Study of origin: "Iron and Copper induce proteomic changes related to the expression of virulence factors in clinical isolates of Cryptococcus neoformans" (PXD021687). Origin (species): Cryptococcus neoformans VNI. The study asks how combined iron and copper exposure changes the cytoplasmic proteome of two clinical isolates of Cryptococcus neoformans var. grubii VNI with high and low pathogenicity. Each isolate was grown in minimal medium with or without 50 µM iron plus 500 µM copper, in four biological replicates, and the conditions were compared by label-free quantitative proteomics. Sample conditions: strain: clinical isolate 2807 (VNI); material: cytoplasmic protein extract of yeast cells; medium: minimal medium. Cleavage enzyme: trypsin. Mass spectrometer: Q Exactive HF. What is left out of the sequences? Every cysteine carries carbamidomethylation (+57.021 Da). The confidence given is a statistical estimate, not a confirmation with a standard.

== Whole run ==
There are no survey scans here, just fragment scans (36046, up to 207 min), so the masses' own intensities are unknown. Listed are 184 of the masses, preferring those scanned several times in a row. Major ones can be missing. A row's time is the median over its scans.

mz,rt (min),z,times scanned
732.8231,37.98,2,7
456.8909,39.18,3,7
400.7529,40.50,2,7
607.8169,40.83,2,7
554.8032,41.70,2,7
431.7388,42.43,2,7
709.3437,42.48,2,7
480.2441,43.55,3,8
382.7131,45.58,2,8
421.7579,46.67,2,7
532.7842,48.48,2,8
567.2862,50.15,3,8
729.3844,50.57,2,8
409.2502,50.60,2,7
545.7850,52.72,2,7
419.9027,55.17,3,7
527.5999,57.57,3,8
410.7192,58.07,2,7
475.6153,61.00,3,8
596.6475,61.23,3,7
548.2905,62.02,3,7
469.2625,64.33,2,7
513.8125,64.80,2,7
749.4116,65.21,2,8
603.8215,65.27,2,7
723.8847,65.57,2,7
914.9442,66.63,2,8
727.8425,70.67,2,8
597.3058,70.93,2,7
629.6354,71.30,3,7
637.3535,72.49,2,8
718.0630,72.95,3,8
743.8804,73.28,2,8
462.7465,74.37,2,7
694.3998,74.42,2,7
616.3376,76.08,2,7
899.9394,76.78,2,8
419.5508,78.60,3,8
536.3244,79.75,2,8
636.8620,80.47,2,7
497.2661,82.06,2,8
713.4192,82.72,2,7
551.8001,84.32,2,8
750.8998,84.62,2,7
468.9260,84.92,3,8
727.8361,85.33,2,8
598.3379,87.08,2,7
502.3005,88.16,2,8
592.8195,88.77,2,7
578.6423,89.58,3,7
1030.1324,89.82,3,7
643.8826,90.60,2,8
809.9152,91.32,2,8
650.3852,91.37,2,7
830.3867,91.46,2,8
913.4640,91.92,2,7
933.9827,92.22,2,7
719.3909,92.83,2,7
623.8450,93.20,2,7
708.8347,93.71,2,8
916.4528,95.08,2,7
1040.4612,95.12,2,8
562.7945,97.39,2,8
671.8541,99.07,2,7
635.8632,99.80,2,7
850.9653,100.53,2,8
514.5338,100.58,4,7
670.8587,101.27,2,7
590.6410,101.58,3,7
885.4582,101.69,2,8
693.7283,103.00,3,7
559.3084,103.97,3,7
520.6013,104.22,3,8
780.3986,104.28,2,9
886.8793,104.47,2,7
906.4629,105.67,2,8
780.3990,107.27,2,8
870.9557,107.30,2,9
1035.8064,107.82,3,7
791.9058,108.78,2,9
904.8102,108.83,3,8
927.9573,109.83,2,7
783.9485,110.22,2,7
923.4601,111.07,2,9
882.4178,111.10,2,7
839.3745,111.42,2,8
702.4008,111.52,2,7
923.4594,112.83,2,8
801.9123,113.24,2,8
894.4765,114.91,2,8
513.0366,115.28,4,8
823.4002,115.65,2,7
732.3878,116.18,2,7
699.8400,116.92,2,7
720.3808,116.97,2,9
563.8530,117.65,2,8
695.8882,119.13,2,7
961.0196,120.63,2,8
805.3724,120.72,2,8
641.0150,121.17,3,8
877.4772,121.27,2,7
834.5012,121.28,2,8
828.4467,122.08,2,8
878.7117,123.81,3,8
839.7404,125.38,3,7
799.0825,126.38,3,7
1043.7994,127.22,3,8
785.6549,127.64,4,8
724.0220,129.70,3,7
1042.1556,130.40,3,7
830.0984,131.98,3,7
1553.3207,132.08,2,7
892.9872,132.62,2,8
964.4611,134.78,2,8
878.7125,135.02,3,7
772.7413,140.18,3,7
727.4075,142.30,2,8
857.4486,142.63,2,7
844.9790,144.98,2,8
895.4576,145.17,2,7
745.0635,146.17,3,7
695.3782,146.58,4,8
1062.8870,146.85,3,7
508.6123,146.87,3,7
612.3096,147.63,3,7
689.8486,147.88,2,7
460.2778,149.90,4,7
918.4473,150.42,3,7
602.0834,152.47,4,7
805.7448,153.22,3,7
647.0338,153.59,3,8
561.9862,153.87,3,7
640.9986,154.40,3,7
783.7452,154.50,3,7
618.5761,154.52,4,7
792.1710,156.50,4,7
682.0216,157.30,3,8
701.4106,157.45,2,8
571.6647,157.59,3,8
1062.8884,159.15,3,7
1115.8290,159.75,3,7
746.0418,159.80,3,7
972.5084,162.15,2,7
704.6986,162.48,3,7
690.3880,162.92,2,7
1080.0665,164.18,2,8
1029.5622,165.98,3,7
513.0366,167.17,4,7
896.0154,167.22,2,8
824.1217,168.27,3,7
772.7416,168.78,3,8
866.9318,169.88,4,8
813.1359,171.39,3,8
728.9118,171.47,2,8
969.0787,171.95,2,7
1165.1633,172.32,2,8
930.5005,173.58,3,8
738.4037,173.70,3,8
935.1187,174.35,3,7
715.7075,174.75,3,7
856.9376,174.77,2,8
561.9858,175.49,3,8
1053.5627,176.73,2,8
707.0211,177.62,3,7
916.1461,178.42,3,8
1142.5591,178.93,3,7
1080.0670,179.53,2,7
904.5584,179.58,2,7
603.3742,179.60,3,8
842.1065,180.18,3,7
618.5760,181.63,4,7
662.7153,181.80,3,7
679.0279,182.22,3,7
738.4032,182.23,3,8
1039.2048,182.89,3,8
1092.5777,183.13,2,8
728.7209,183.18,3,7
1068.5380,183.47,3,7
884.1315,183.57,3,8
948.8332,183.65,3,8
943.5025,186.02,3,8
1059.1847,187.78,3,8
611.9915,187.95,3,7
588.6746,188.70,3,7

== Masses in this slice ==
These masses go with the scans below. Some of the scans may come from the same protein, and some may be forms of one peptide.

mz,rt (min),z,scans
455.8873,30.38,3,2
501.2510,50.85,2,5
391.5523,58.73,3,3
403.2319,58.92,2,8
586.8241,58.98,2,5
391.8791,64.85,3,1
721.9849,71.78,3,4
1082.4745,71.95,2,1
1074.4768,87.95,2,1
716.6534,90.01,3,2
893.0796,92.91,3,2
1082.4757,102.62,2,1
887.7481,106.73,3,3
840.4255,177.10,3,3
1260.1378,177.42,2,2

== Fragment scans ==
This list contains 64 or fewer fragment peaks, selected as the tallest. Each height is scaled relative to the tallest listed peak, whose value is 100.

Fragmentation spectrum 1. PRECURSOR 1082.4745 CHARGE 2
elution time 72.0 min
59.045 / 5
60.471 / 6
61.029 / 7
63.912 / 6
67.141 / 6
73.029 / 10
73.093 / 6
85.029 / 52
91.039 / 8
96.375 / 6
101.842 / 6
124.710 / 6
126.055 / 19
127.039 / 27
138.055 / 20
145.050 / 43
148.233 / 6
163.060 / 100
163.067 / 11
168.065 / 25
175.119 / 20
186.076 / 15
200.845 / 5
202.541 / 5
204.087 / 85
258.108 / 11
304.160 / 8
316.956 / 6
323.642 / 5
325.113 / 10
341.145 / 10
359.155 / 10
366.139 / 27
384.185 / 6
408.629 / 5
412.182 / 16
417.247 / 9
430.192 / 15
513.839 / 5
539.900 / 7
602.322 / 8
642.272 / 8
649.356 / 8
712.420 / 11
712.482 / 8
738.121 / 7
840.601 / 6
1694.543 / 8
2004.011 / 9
Fragment ions: 175.119 = y1, 304.160 = y2, 417.247 = y3, 602.322 = y5, 359.155 = b4, 430.192 = b5, 642.272 = b7, 341.145 = b4-H2O, 412.182 = b5-H2O
Top hit: TAGEAPDFHSTDM(ox)WNAIER
Estimated confidence: probable, 90%
Source protein: Catalase (CNAG_05256, J9VJW0)

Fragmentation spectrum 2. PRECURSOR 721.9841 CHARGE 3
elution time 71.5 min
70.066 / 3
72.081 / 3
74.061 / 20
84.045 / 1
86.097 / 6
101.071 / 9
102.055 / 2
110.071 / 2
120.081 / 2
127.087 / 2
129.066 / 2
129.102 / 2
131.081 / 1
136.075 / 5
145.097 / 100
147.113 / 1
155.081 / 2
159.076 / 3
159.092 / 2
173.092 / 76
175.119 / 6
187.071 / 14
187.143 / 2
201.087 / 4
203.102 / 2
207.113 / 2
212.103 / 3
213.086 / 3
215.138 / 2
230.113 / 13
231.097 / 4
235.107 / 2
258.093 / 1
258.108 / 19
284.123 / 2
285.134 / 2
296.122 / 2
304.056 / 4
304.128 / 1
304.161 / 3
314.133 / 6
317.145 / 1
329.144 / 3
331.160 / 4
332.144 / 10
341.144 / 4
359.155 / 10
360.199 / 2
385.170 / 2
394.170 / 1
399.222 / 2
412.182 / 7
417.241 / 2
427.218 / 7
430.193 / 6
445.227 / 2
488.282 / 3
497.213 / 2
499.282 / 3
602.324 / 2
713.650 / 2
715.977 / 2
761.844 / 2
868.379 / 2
The same neutral mass as scan 1, at another charge and at about the same time. The peaks in common include scan 1's b4, b5, y1, y2, y3 and y5.
Fragment ions: 175.119 = y1, 304.161 = y2, 417.241 = y3, 488.282 = y4, 602.324 = y5, 761.844 = y12++, 173.092 = b2, 230.113 = b3, 359.155 = b4, 430.193 = b5, 155.081 = b2-H2O, 212.103 = b3-H2O, 341.144 = b4-H2O, 412.182 = b5-H2O, 74.061 = a1, 145.097 = a2, 331.160 = a4, 715.977 = prec-H2O+++, 101.071 = internal AG-CO, 129.066 = internal AG, 159.076 = internal GE-CO, 187.071 = internal GE, 201.087 = internal EA, 213.086 = internal PD, 258.108 = internal AGE, 284.123 = internal APD, 285.134 = internal FH, 329.144 = internal AGEA, 497.213 = internal PDFH, 70.066 = imm P, 84.045 = imm E-H2O, 86.097 = imm L/I, 102.055 = imm E, 110.071 = imm H, 120.081 = imm F, 159.092 = imm W
Top hit: TAGEAPDFHSTDM(ox)WNAIER
Estimated confidence: secure, 99%
Source protein: Catalase (CNAG_05256, J9VJW0)

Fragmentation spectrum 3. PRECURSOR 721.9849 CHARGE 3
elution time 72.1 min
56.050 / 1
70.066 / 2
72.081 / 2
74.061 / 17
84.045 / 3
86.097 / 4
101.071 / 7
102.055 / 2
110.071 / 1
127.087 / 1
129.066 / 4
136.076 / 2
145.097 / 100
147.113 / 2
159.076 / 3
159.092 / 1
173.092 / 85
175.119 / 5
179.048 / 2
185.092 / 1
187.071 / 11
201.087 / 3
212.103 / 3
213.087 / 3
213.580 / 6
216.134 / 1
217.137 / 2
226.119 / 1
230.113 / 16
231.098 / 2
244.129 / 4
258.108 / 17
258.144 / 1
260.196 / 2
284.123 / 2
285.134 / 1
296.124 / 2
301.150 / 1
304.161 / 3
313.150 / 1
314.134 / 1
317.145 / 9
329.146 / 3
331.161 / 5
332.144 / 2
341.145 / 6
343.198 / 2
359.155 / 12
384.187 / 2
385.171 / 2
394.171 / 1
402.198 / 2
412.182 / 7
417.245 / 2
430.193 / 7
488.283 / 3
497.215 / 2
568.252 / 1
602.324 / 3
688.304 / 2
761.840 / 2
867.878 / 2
Same neutral mass as scan 1, at another charge and at about the same time. Recurring here: scan 1's b4, b5, y1, y2, y3 and y5.
Fragment ions: 175.119 = y1, 304.161 = y2, 417.245 = y3, 488.283 = y4, 602.324 = y5, 688.304 = y11++, 761.840 = y12++, 867.878 = y14++, 173.092 = b2, 230.113 = b3, 359.155 = b4, 430.193 = b5, 212.103 = b3-H2O, 341.145 = b4-H2O, 412.182 = b5-H2O, 74.061 = a1, 145.097 = a2, 331.161 = a4, 402.198 = a5, 101.071 = internal AG-CO, 129.066 = internal AG, 159.076 = internal GE-CO, 185.092 = internal PD-CO, 187.071 = internal GE, 201.087 = internal EA, 213.087 = internal PD, 258.108 = internal AGE, 284.123 = internal APD, 285.134 = internal FH, 329.146 = internal AGEA, 497.215 = internal PDFH, 70.066 = imm P, 84.045 = imm E-H2O, 86.097 = imm L/I, 102.055 = imm E, 110.071 = imm H, 159.092 = imm W
Top hit: TAGEAPDFHSTDM(ox)WNAIER
Estimated confidence: secure, 99%
Source protein: Catalase (CNAG_05256, J9VJW0)

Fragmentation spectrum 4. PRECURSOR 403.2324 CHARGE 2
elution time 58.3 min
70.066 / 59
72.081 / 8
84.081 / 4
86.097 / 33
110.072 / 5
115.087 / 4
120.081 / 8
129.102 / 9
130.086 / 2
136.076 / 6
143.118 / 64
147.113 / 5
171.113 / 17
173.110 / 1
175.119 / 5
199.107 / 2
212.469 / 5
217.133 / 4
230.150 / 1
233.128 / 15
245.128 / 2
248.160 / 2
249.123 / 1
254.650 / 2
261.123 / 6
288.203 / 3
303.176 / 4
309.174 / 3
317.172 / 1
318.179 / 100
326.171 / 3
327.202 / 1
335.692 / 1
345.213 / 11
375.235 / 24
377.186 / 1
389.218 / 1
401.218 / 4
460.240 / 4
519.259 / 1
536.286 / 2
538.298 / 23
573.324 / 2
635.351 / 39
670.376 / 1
Fragment ions: 175.119 = y1, 288.203 = y2, 375.235 = y3, 538.298 = y4, 635.351 = y5, 318.179 = y5++, 171.113 = b2, 309.174 = y5-H2O++, 143.118 = a2, 233.128 = internal PY-CO, 261.123 = internal PY, 70.066 = imm P, 86.097 = imm L/I, 136.076 = imm Y
Top hit: GLPYSLR
Estimated confidence: secure, 98%
Source protein: Catalase (CNAG_05256, J9VJW0)

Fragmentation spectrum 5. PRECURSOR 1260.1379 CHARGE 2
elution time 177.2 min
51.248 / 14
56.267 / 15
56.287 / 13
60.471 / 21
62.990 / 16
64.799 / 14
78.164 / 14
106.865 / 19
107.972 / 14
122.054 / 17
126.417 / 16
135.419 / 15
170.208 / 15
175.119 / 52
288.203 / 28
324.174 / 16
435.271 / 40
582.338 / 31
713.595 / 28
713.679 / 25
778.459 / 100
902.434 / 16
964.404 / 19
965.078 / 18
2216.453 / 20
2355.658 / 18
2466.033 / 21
Fragment ions: 175.119 = y1, 288.203 = y2, 435.271 = y3, 582.338 = y4, 778.459 = y6
Top hit: IFTEEGNQDFVFNSIPVFFIR
Estimated confidence: probable, 90%
Source protein: Catalase (CNAG_05256, J9VJW0)

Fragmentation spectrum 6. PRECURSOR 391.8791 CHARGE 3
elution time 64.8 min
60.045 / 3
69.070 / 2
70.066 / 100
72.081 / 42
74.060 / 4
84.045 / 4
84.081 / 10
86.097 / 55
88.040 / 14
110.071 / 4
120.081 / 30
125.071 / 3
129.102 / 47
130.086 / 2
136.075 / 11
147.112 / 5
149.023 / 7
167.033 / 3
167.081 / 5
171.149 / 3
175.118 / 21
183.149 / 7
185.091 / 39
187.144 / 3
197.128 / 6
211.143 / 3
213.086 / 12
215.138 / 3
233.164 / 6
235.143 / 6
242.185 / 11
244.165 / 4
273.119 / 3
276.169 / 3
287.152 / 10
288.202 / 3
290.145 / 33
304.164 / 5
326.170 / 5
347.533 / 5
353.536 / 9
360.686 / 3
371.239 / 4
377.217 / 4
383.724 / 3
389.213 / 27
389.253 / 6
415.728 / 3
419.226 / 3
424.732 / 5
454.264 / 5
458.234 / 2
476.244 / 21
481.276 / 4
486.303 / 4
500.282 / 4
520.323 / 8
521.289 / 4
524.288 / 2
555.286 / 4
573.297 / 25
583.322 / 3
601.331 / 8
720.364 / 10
Fragment ions: 175.118 = y1, 290.145 = y2, 389.213 = y3, 476.244 = y4, 573.297 = y5, 287.152 = y5++, 720.364 = y6, 360.686 = y6++, 424.732 = y7++, 481.276 = y8++, 353.536 = y9+++, 213.086 = b2, 326.170 = b3, 454.264 = b4, 601.331 = b5, 273.119 = y2-NH3, 458.234 = y4-H2O, 555.286 = y5-H2O, 415.728 = y7-H2O++, 521.289 = y9-NH3++, 583.322 = b5-H2O, 88.040 = a1, 185.091 = a2, 183.149 = internal PI-CO, 211.143 = internal PI, 242.185 = internal IK, 276.169 = internal KF, 389.253 = internal IKF, 486.303 = internal PIKF, 60.045 = imm S, 70.066 = imm P, 72.081 = imm V, 84.081 = imm K-NH3, 86.097 = imm L/I, 120.081 = imm F
Top hit: DPIKFPSVN(deam)R
Estimated confidence: secure, 99%
Source protein: Catalase (CNAG_05256, J9VJW0)

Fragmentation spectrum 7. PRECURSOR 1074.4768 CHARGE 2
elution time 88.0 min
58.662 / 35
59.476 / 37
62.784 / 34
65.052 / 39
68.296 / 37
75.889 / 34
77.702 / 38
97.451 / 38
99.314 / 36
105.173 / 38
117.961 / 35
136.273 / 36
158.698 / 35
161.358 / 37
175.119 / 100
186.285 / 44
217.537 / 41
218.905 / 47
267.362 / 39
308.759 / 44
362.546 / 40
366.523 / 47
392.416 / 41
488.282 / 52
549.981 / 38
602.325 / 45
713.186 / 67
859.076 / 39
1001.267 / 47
Against scan 2, the neutral mass is about 15.99 Da lighter. The peaks in common include that scan's y1, y4 and y5.
Fragment ions: 175.119 = y1, 488.282 = y4, 602.325 = y5
Top hit: TAGEAPDFHSTDMWNAIER
Estimated confidence: uncertain, 60%
Source protein: Catalase (CNAG_05256, J9VJW0), if the peptide is right

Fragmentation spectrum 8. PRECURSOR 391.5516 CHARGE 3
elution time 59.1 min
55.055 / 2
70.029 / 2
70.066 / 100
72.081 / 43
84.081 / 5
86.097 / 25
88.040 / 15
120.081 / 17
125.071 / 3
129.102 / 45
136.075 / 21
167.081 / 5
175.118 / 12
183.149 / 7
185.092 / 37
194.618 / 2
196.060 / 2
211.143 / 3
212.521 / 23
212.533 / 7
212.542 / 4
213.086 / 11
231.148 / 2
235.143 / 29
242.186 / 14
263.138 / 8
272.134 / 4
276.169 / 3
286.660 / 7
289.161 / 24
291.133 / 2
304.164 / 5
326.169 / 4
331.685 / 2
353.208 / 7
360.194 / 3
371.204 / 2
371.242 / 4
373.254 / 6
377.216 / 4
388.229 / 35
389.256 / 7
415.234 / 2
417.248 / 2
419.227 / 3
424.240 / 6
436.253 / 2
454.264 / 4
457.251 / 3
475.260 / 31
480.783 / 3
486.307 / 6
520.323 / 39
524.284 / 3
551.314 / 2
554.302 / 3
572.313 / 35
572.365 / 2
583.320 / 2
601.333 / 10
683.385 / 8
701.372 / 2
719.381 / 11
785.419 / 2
Compared with scan 6, the neutral mass is about 0.98 Da lighter. Shared peaks include scan 6's b2, b3, b4, b5 and y1. Shifted by that mass, divided by the ion's charge: scan 6's y2 to 289.161, y3 to 388.229, y4 to 475.260, y5 to 572.313, y5++ to 286.660.
Fragment ions: 175.118 = y1, 289.161 = y2, 388.229 = y3, 194.618 = y3++, 475.260 = y4, 572.313 = y5, 286.660 = y5++, 719.381 = y6, 360.194 = y6++, 424.240 = y7++, 480.783 = y8++, 353.208 = y9+++, 213.086 = b2, 326.169 = b3, 454.264 = b4, 601.333 = b5, 785.419 = b7, 272.134 = y2-NH3, 371.204 = y3-NH3, 457.251 = y4-H2O, 554.302 = y5-H2O, 701.372 = y6-H2O, 415.234 = y7-H2O++, 436.253 = b4-H2O, 583.320 = b5-H2O, 88.040 = a1, 185.092 = a2, 183.149 = internal PI-CO, 211.143 = internal PI, 242.186 = internal IK, 276.169 = internal KF, 389.256 = internal IKF, 486.307 = internal PIKF, 70.066 = imm P, 72.081 = imm V, 84.081 = imm K-NH3, 86.097 = imm L/I, 120.081 = imm F
Top hit: DPIKFPSVNR
Estimated confidence: secure, 99%
Source protein: Catalase (CNAG_05256, J9VJW0)

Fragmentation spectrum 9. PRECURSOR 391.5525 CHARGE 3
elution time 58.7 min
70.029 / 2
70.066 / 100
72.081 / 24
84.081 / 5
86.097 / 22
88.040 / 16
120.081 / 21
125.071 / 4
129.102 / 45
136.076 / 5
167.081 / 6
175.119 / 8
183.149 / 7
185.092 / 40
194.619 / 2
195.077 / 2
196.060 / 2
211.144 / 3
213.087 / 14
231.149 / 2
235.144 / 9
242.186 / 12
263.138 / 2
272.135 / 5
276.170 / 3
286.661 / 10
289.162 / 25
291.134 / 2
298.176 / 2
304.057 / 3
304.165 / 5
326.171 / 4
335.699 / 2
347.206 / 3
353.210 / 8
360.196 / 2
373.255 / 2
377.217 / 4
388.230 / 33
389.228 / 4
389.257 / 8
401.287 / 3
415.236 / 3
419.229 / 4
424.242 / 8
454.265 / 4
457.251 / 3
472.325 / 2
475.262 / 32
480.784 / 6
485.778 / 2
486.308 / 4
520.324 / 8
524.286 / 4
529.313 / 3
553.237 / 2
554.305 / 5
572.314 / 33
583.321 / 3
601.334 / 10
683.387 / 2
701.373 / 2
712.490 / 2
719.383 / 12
Same precursor as scan 8 and at about the same time. Shared peaks include scan 8's y4, y5, y5++, y6, y6++, y7++, y8++ and y9+++.
Fragment ions: 175.119 = y1, 289.162 = y2, 388.230 = y3, 194.619 = y3++, 475.262 = y4, 572.314 = y5, 286.661 = y5++, 719.383 = y6, 360.196 = y6++, 424.242 = y7++, 480.784 = y8++, 529.313 = y9++, 353.210 = y9+++, 213.087 = b2, 326.171 = b3, 454.265 = b4, 601.334 = b5, 272.135 = y2-NH3, 457.251 = y4-H2O, 554.305 = y5-H2O, 701.373 = y6-H2O, 415.236 = y7-H2O++, 195.077 = b2-H2O, 583.321 = b5-H2O, 88.040 = a1, 185.092 = a2, 298.176 = a3, 183.149 = internal PI-CO, 211.144 = internal PI, 242.186 = internal IK, 276.170 = internal KF, 389.257 = internal IKF, 486.308 = internal PIKF, 70.066 = imm P, 72.081 = imm V, 84.081 = imm K-NH3, 86.097 = imm L/I, 120.081 = imm F
Top hit: DPIKFPSVNR
Estimated confidence: secure, 99%
Source protein: Catalase (CNAG_05256, J9VJW0)

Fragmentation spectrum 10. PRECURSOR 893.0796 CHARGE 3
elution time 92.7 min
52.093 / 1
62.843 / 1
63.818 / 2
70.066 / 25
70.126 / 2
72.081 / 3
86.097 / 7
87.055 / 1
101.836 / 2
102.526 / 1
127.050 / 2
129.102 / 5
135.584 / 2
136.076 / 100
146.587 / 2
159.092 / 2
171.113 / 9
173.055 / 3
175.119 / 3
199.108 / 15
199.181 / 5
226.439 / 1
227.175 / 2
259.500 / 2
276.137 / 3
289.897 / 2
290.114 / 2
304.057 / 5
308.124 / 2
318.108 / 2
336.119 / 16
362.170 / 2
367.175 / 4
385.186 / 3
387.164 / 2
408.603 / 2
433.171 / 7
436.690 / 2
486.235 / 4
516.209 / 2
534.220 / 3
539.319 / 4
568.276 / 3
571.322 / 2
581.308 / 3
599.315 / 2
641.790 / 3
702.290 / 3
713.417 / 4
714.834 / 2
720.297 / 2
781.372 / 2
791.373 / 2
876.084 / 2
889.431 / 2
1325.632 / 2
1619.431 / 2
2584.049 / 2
Fragment ions: 175.119 = y1, 568.276 = y9++, 641.790 = y10++, 781.372 = y19+++, 173.055 = b2, 336.119 = b3, 433.171 = b4, 534.220 = b5, 720.297 = b6, 318.108 = b3-H2O, 516.209 = b5-H2O, 702.290 = b6-H2O, 308.124 = a3, 171.113 = internal PT-CO, 199.108 = internal PT, 276.137 = internal M(ox)K, 362.170 = internal YPT, 367.175 = internal PTW-H2O, 385.186 = internal PTW, 486.235 = internal PTWT, 599.315 = internal PTWTL, 70.066 = imm P, 72.081 = imm V, 86.097 = imm L/I, 87.055 = imm N, 136.076 = imm Y, 159.092 = imm W
Top hit: GDYPTWTLYAQVM(ox)KPEEAENYR
Estimated confidence: probable, 90%
Source protein: Catalase (CNAG_05256, J9VJW0)

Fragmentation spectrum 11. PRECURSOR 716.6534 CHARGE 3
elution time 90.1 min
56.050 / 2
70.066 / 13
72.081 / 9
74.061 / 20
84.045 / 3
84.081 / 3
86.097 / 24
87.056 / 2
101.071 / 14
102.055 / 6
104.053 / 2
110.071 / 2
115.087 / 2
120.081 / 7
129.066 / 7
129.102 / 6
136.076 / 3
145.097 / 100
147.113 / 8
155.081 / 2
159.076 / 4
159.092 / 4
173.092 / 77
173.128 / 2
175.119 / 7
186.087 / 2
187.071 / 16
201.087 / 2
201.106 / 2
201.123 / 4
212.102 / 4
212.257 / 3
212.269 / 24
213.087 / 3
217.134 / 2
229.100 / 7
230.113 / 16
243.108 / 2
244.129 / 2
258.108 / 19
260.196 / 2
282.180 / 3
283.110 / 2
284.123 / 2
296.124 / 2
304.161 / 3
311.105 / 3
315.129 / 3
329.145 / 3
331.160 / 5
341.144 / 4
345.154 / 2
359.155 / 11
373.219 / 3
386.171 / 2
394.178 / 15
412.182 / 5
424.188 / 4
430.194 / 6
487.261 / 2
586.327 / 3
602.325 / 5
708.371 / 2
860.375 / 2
Relative to scan 2, the neutral mass is about 15.99 Da lighter. Recurring here: that scan's b2, b3, b4, b5, y1, y2 and y5.
Fragment ions: 175.119 = y1, 304.161 = y2, 602.325 = y5, 173.092 = b2, 230.113 = b3, 359.155 = b4, 430.194 = b5, 155.081 = b2-H2O, 212.102 = b3-H2O, 341.144 = b4-H2O, 412.182 = b5-H2O, 74.061 = a1, 145.097 = a2, 331.160 = a4, 101.071 = internal AG-CO, 129.066 = internal AG, 159.076 = internal GE-CO, 186.087 = internal NA, 187.071 = internal GE, 201.087 = internal EA, 213.087 = internal PD, 258.108 = internal AGE, 284.123 = internal APD, 329.145 = internal AGEA, 70.066 = imm P, 84.045 = imm E-H2O, 86.097 = imm L/I, 87.056 = imm N, 102.055 = imm E, 104.053 = imm M, 110.071 = imm H, 120.081 = imm F, 159.092 = imm W
Top hit: TAGEAPDFHSTDMWNAIER
Estimated confidence: probable, 90%
Source protein: Catalase (CNAG_05256, J9VJW0)

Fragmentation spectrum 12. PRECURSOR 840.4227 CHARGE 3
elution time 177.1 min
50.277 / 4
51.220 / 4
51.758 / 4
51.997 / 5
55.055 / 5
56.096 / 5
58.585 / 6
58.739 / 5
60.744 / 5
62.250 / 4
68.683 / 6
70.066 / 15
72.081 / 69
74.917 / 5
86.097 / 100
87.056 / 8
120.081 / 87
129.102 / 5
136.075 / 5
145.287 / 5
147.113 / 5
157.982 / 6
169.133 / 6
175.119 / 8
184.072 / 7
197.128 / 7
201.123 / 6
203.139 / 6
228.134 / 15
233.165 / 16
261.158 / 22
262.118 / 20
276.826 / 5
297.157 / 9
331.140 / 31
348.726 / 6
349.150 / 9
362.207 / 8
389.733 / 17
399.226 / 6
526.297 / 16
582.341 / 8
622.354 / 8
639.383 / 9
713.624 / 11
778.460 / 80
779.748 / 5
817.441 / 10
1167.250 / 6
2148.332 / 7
Same neutral mass as scan 5, in a different charge state and at about the same time. The peaks in common include that scan's y1, y4 and y6.
Fragment ions: 175.119 = y1, 582.341 = y4, 778.460 = y6, 389.733 = y6++, 261.158 = b2, 362.207 = b3, 233.165 = a2, 169.133 = internal PV-CO, 197.128 = internal PV, 201.123 = internal SI, 262.118 = internal FN, 331.140 = internal FNS-H2O, 349.150 = internal FNS, 70.066 = imm P, 72.081 = imm V, 86.097 = imm L/I, 87.056 = imm N, 120.081 = imm F
Top hit: IFTEEGNQDFVFNSIPVFFIR
Estimated confidence: probable, 90%
Source protein: Catalase (CNAG_05256, J9VJW0)

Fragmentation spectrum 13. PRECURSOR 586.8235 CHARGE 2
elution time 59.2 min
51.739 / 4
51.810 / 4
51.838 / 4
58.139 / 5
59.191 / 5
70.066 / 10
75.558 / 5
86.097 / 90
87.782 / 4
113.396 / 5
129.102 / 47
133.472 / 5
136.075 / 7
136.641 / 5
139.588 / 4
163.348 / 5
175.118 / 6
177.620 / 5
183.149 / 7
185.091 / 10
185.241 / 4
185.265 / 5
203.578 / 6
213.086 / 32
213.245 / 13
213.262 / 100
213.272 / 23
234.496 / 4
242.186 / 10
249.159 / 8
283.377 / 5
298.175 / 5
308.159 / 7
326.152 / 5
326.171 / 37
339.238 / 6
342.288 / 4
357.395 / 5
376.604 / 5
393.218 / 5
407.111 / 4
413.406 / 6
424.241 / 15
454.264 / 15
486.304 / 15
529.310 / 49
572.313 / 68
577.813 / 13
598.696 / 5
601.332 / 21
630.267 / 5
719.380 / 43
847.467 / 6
Same neutral mass as scan 8, at another charge and at about the same time. Shared peaks include scan 8's b2, b3, b4, b5, y1, y5, y6 and y7++.
Fragment ions: 175.118 = y1, 572.313 = y5, 719.380 = y6, 424.241 = y7++, 529.310 = y9++, 213.086 = b2, 326.171 = b3, 454.264 = b4, 601.332 = b5, 308.159 = b3-H2O, 185.091 = a2, 298.175 = a3, 577.813 = prec-H2O++, 242.186 = internal IK, 339.238 = internal PIK, 486.304 = internal PIKF, 70.066 = imm P, 86.097 = imm L/I
Top hit: DPIKFPSVNR
Estimated confidence: secure, 99%
Source protein: Catalase (CNAG_05256, J9VJW0)

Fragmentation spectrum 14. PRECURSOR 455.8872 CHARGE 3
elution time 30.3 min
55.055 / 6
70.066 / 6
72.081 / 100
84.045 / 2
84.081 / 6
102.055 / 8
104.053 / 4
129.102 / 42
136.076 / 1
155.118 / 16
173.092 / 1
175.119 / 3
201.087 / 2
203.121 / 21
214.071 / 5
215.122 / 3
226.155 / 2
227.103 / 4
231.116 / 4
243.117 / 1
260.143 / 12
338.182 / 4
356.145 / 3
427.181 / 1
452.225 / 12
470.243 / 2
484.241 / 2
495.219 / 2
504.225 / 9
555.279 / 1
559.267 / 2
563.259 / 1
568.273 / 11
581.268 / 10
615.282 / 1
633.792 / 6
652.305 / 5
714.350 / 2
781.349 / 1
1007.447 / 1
Fragment ions: 175.119 = y1, 338.182 = y2, 452.225 = y3, 581.268 = y4, 652.305 = y5, 781.349 = y6, 1007.447 = y8, 504.225 = y8++, 568.273 = y9++, 633.792 = y10++, 231.116 = b2, 714.350 = b6, 563.259 = y4-H2O, 495.219 = y8-H2O++, 559.267 = y9-H2O++, 203.121 = a2, 173.092 = internal EA-CO, 201.087 = internal EA, 226.155 = internal KP, 227.103 = internal PE, 260.143 = internal MK, 356.145 = internal PEE, 427.181 = internal PEEA, 484.241 = internal KPEE, 70.066 = imm P, 72.081 = imm V, 84.045 = imm E-H2O, 84.081 = imm K-NH3, 102.055 = imm E, 104.053 = imm M, 136.076 = imm Y
Top hit: VMKPEEAENYR
Estimated confidence: secure, 99%
Source protein: Catalase (CNAG_05256, J9VJW0)

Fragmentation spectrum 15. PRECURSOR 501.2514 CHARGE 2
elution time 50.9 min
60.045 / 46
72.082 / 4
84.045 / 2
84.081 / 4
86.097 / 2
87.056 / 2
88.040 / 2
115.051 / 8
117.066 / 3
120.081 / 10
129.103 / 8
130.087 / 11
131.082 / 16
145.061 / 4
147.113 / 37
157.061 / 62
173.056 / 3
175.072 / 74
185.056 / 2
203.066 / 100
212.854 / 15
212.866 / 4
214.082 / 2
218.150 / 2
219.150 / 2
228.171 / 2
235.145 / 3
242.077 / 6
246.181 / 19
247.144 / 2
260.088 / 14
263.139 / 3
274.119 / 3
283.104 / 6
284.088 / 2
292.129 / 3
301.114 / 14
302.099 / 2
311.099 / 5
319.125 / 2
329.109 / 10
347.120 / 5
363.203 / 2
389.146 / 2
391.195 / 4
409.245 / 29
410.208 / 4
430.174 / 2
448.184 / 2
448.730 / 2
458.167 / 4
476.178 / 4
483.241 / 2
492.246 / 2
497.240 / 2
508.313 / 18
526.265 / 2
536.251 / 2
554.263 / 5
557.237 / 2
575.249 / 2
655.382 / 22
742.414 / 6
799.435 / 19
Fragment ions: 147.113 = y1, 246.181 = y2, 409.245 = y3, 508.313 = y4, 655.382 = y5, 742.414 = y6, 799.435 = y7, 203.066 = b2, 260.088 = b3, 347.120 = b4, 129.103 = y1-H2O, 130.087 = y1-NH3, 228.171 = y2-H2O, 448.730 = y8-H2O++, 185.056 = b2-H2O, 242.077 = b3-H2O, 329.109 = b4-H2O, 476.178 = b5-H2O, 575.249 = b6-H2O, 60.045 = a1, 175.072 = a2, 319.125 = a4, 492.246 = prec-H2O++, 117.066 = internal GS-CO, 145.061 = internal GS, 173.056 = internal DG, 219.150 = internal FV-CO, 235.145 = internal VY-CO, 247.144 = internal FV, 263.139 = internal VY, 274.119 = internal GSF-H2O, 292.129 = internal GSF, 391.195 = internal GSFV, 410.208 = internal FVY, 497.240 = internal SFVY, 72.082 = imm V, 84.081 = imm K-NH3, 88.040 = imm D, 120.081 = imm F
Top hit: SDGSFVYVK
Estimated confidence: secure, 99%
Source protein: Catalase (CNAG_05256, J9VJW0)

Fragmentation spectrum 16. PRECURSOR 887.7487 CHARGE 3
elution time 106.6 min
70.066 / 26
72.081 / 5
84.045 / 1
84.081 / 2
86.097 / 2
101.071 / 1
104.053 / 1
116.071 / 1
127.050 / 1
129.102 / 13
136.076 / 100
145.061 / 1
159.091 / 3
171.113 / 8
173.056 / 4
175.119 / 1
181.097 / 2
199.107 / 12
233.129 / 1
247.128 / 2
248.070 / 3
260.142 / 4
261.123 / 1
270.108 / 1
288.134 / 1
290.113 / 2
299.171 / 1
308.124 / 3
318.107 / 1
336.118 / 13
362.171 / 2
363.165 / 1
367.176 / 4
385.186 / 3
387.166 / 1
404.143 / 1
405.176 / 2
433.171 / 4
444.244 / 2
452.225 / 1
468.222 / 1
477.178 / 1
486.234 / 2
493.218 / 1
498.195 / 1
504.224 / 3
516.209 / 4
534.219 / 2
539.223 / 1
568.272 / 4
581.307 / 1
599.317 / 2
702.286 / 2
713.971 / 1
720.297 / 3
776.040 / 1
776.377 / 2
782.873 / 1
Relative to scan 10, this peptide measures about 15.99 Da lighter. Recurring here: that scan's b2, b3, b4, b5, b6, y1 and y9++. Moved by the same mass, divided by the ion's charge: that scan's y19+++ to 776.040.
Fragment ions: 175.119 = y1, 452.225 = y3, 504.224 = y8++, 568.272 = y9++, 782.873 = y13++, 776.040 = y19+++, 173.056 = b2, 336.118 = b3, 433.171 = b4, 534.219 = b5, 720.297 = b6, 318.107 = b3-H2O, 516.209 = b5-H2O, 702.286 = b6-H2O, 145.061 = a2, 308.124 = a3, 405.176 = a4, 171.113 = internal PT-CO, 181.097 = internal PT-H2O, 199.107 = internal PT, 233.129 = internal YP-CO, 260.142 = internal MK, 261.123 = internal YP, 288.134 = internal TW, 299.171 = internal AQV, 362.171 = internal YPT, 363.165 = internal YAQ, 367.176 = internal PTW-H2O, 385.186 = internal PTW, 486.234 = internal PTWT, 599.317 = internal PTWTL, 70.066 = imm P, 72.081 = imm V, 84.045 = imm E-H2O, 84.081 = imm K-NH3, 86.097 = imm L/I, 101.071 = imm Q, 104.053 = imm M, 136.076 = imm Y, 159.091 = imm W, 776.377 = y19+++ iso1
Top hit: GDYPTWTLYAQVMKPEEAENYR
Estimated confidence: probable, 90%
Source protein: Catalase (CNAG_05256, J9VJW0)

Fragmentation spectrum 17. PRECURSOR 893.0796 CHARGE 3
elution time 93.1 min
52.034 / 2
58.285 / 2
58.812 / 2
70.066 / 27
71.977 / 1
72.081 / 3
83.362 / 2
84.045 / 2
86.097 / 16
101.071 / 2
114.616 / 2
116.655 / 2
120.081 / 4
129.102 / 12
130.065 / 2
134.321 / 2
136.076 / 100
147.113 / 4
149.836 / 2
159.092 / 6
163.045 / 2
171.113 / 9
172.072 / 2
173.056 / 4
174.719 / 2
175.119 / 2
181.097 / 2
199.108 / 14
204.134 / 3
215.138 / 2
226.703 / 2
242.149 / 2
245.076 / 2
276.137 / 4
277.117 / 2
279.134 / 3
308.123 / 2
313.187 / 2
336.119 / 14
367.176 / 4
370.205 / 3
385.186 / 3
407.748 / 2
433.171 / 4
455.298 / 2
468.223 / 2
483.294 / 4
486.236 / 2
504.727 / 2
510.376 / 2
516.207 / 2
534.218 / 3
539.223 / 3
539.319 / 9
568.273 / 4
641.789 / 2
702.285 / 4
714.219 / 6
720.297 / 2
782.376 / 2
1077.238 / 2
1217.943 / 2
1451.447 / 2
The same precursor as scan 10 and at about the same time. The peaks in common include scan 10's b2, b3, b4, b5, b6, y1, y9++ and y10++.
Fragment ions: 175.119 = y1, 568.273 = y9++, 641.789 = y10++, 173.056 = b2, 336.119 = b3, 433.171 = b4, 534.218 = b5, 720.297 = b6, 516.207 = b5-H2O, 702.285 = b6-H2O, 308.123 = a3, 171.113 = internal PT-CO, 181.097 = internal PT-H2O, 199.108 = internal PT, 215.138 = internal TL, 276.137 = internal M(ox)K, 367.176 = internal PTW-H2O, 385.186 = internal PTW, 486.236 = internal PTWT, 70.066 = imm P, 72.081 = imm V, 84.045 = imm E-H2O, 86.097 = imm L/I, 101.071 = imm Q, 136.076 = imm Y, 159.092 = imm W
Top hit: GDYPTWTLYAQVM(ox)KPEEAENYR
Estimated confidence: probable, 90%
Source protein: Catalase (CNAG_05256, J9VJW0)

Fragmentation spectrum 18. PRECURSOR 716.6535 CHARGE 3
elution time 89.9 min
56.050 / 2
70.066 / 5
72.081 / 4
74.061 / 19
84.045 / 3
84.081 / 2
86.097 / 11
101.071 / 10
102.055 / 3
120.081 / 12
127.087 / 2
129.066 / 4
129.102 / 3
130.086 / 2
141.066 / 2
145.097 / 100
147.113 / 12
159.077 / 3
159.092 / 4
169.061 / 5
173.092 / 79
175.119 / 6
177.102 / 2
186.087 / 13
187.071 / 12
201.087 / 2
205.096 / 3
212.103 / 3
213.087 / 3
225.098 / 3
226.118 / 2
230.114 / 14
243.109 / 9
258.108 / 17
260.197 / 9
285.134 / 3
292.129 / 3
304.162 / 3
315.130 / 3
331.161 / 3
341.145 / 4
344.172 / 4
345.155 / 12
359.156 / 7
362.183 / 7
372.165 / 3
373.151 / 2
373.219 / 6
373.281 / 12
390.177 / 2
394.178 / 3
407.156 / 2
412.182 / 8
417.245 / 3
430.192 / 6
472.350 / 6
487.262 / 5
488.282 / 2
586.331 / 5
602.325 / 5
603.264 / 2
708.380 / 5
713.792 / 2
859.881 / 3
The same precursor as scan 11 and at about the same time. Shared peaks include scan 11's b2, b3, b4, b5, y1, y2 and y5.
Fragment ions: 175.119 = y1, 304.162 = y2, 417.245 = y3, 488.282 = y4, 602.325 = y5, 859.881 = y14++, 173.092 = b2, 230.114 = b3, 359.156 = b4, 430.192 = b5, 603.264 = y10-NH3++, 212.103 = b3-H2O, 341.145 = b4-H2O, 412.182 = b5-H2O, 74.061 = a1, 145.097 = a2, 331.161 = a4, 101.071 = internal AG-CO, 129.066 = internal AG, 159.077 = internal GE-CO, 169.061 = internal GE-H2O, 187.071 = internal GE, 201.087 = internal EA, 213.087 = internal PD, 225.098 = internal HS, 258.108 = internal AGE, 285.134 = internal FH, 372.165 = internal FHS, 70.066 = imm P, 84.045 = imm E-H2O, 86.097 = imm L/I, 102.055 = imm E, 120.081 = imm F, 159.092 = imm W
Top hit: TAGEAPDFHSTDMWNAIER
Estimated confidence: secure, 99%
Source protein: Catalase (CNAG_05256, J9VJW0)
Likely also present: ANGFSEDQIVLLK (2+), giving 147.113 = y1, 186.087 = b2, 243.109 = b3, 260.197 = y2, 373.281 = y3, 390.177 = b4, 472.350 = y4

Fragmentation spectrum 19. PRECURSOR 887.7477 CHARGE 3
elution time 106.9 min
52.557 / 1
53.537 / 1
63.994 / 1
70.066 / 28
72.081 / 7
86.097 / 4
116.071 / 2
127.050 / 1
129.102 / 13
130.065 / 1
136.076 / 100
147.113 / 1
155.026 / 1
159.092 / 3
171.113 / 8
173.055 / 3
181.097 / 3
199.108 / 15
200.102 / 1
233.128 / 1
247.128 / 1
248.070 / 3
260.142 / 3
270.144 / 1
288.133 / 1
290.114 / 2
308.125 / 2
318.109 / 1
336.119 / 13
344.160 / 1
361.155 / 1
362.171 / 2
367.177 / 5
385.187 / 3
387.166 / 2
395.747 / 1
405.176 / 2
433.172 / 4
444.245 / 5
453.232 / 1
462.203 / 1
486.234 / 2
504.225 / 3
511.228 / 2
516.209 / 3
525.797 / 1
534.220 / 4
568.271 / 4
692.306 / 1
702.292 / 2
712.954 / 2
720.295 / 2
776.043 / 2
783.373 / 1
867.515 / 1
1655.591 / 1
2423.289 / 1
The same precursor as scan 16 and at about the same time. Shared peaks include scan 16's b2, b3, b4, b5, b6, y8++, y9++ and y19+++.
Fragment ions: 504.225 = y8++, 568.271 = y9++, 776.043 = y19+++, 173.055 = b2, 336.119 = b3, 433.172 = b4, 534.220 = b5, 720.295 = b6, 318.109 = b3-H2O, 516.209 = b5-H2O, 702.292 = b6-H2O, 308.125 = a3, 405.176 = a4, 692.306 = a6, 171.113 = internal PT-CO, 181.097 = internal PT-H2O, 199.108 = internal PT, 200.102 = internal AQ, 260.142 = internal MK, 288.133 = internal TW, 344.160 = internal YPT-H2O, 362.171 = internal YPT, 367.177 = internal PTW-H2O, 385.187 = internal PTW, 486.234 = internal PTWT, 70.066 = imm P, 72.081 = imm V, 86.097 = imm L/I, 136.076 = imm Y, 159.092 = imm W
Top hit: GDYPTWTLYAQVMKPEEAENYR
Estimated confidence: probable, 90%
Source protein: Catalase (CNAG_05256, J9VJW0)

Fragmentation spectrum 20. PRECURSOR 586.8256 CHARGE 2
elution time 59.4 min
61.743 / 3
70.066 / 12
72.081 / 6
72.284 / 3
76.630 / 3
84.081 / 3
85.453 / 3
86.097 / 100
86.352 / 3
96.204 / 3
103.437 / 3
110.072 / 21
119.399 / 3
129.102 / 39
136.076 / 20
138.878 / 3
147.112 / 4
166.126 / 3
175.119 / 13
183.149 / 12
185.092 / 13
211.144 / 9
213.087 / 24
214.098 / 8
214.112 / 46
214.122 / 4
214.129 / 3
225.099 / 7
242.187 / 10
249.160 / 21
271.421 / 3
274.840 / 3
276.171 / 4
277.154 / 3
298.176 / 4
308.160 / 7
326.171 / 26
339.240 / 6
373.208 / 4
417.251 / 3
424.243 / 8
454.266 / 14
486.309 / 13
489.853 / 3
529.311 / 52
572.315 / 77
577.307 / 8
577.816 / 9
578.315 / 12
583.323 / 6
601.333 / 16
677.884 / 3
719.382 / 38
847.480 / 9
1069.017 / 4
The same neutral mass as scan 9, in a different charge state. Recurring here: scan 9's b3, b4, b5, y1, y5, y6, y7++ and y9++.
Fragment ions: 175.119 = y1, 572.315 = y5, 719.382 = y6, 847.480 = y7, 424.243 = y7++, 529.311 = y9++, 213.087 = b2, 326.171 = b3, 454.266 = b4, 601.333 = b5, 308.160 = b3-H2O, 583.323 = b5-H2O, 185.092 = a2, 298.176 = a3, 577.816 = prec-H2O++, 578.315 = prec-NH3++, 183.149 = internal PI-CO, 211.144 = internal PI, 242.187 = internal IK, 276.171 = internal KF, 339.240 = internal PIK, 486.309 = internal PIKF, 70.066 = imm P, 72.081 = imm V, 84.081 = imm K-NH3, 86.097 = imm L/I
Top hit: DPIKFPSVNR
Estimated confidence: secure, 99%
Source protein: Catalase (CNAG_05256, J9VJW0)

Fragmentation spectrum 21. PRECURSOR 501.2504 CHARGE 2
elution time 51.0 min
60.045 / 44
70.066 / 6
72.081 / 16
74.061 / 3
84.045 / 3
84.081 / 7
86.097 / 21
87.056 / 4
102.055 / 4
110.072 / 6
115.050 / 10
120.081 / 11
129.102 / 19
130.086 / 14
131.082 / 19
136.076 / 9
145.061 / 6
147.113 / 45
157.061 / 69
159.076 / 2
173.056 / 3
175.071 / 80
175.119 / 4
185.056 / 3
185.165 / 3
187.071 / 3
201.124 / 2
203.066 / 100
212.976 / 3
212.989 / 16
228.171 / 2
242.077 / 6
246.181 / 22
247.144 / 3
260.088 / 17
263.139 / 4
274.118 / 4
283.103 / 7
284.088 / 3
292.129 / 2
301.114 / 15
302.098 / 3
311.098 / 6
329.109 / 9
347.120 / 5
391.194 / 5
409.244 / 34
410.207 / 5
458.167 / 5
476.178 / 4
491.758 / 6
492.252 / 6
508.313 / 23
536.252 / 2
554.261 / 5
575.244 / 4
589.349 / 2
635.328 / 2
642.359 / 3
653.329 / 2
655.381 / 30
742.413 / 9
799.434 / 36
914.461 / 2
Same precursor as scan 15 and at about the same time. Shared peaks include scan 15's b4, y1, y2, y3, y4, y5, y6 and y7.
Fragment ions: 147.113 = y1, 246.181 = y2, 409.244 = y3, 508.313 = y4, 655.381 = y5, 742.413 = y6, 799.434 = y7, 914.461 = y8, 203.066 = b2, 260.088 = b3, 347.120 = b4, 129.102 = y1-H2O, 130.086 = y1-NH3, 228.171 = y2-H2O, 185.056 = b2-H2O, 242.077 = b3-H2O, 329.109 = b4-H2O, 476.178 = b5-H2O, 575.244 = b6-H2O, 60.045 = a1, 175.071 = a2, 145.061 = internal GS, 173.056 = internal DG, 247.144 = internal FV, 263.139 = internal VY, 274.118 = internal GSF-H2O, 292.129 = internal GSF, 410.207 = internal FVY, 72.081 = imm V, 84.081 = imm K-NH3, 120.081 = imm F, 136.076 = imm Y
Top hit: SDGSFVYVK
Estimated confidence: secure, 99%
Source protein: Catalase (CNAG_05256, J9VJW0)

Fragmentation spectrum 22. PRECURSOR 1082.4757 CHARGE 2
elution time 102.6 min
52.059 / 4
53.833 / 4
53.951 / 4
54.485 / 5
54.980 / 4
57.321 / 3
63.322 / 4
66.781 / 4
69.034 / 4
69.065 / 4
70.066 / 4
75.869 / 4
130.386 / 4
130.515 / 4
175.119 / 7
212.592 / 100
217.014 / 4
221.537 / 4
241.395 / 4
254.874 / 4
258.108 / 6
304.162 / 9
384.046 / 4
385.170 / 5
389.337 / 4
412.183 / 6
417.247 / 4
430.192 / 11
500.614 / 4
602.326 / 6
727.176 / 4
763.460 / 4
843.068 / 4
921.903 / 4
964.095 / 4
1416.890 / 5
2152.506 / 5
Same precursor as scan 1, but 31 min later. Recurring here: that scan's b5, y1, y2, y3 and y5.
Fragment ions: 175.119 = y1, 304.162 = y2, 417.247 = y3, 602.326 = y5, 430.192 = b5, 412.183 = b5-H2O, 70.066 = imm P
Top hit: TAGEAPDFHSTDM(ox)WNAIER
Estimated confidence: probable, 90%
Source protein: Catalase (CNAG_05256, J9VJW0)

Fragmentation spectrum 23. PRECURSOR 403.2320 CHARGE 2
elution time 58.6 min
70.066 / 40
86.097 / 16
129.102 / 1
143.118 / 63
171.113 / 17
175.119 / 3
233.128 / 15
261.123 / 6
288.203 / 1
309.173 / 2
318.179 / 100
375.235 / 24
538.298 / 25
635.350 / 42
Same precursor as scan 4 and at about the same time. The peaks in common include that scan's b2, y1, y2, y3, y4, y5 and y5++.
Fragment ions: 175.119 = y1, 288.203 = y2, 375.235 = y3, 538.298 = y4, 635.350 = y5, 318.179 = y5++, 171.113 = b2, 309.173 = y5-H2O++, 143.118 = a2, 233.128 = internal PY-CO, 261.123 = internal PY, 70.066 = imm P, 86.097 = imm L/I
Top hit: GLPYSLR
Estimated confidence: secure, 99%
Source protein: Catalase (CNAG_05256, J9VJW0)

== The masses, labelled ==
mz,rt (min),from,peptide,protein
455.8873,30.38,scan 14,VMKPEEAENYR,Catalase (J9VJW0)
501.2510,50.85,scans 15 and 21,SDGSFVYVK,Catalase (J9VJW0)
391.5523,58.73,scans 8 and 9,DPIKFPSVNR,Catalase (J9VJW0)
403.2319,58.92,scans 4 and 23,GLPYSLR,Catalase (J9VJW0)
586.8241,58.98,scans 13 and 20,DPIKFPSVNR,Catalase (J9VJW0)
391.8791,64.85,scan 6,DPIKFPSVN(deam)R,Catalase (J9VJW0)
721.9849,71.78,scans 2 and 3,TAGEAPDFHSTDM(ox)WNAIER,Catalase (J9VJW0)
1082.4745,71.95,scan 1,TAGEAPDFHSTDM(ox)WNAIER,Catalase (J9VJW0)
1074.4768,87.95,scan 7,TAGEAPDFHSTDMWNAIER (uncertain),"Catalase (J9VJW0), if the peptide is right"
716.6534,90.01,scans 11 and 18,TAGEAPDFHSTDMWNAIER,Catalase (J9VJW0)
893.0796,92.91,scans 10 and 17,GDYPTWTLYAQVM(ox)KPEEAENYR,Catalase (J9VJW0)
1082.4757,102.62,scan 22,TAGEAPDFHSTDM(ox)WNAIER,Catalase (J9VJW0)
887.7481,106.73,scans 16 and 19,GDYPTWTLYAQVMKPEEAENYR,Catalase (J9VJW0)
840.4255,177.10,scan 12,IFTEEGNQDFVFNSIPVFFIR,Catalase (J9VJW0)
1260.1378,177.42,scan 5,IFTEEGNQDFVFNSIPVFFIR,Catalase (J9VJW0)

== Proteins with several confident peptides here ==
- Scans 1, 2, 3, 4, 5, 6, 8, 9, 10, 11, 12, 13, 14, 15, 16, 17, 18, 19, 20, 21, 22 and 23: 7 peptides of Catalase (CNAG_05256, J9VJW0). These scans cover residues 120-150, 188-194, 209-217 and 237-277 of its 498 residues. Scan 7 may belong here too.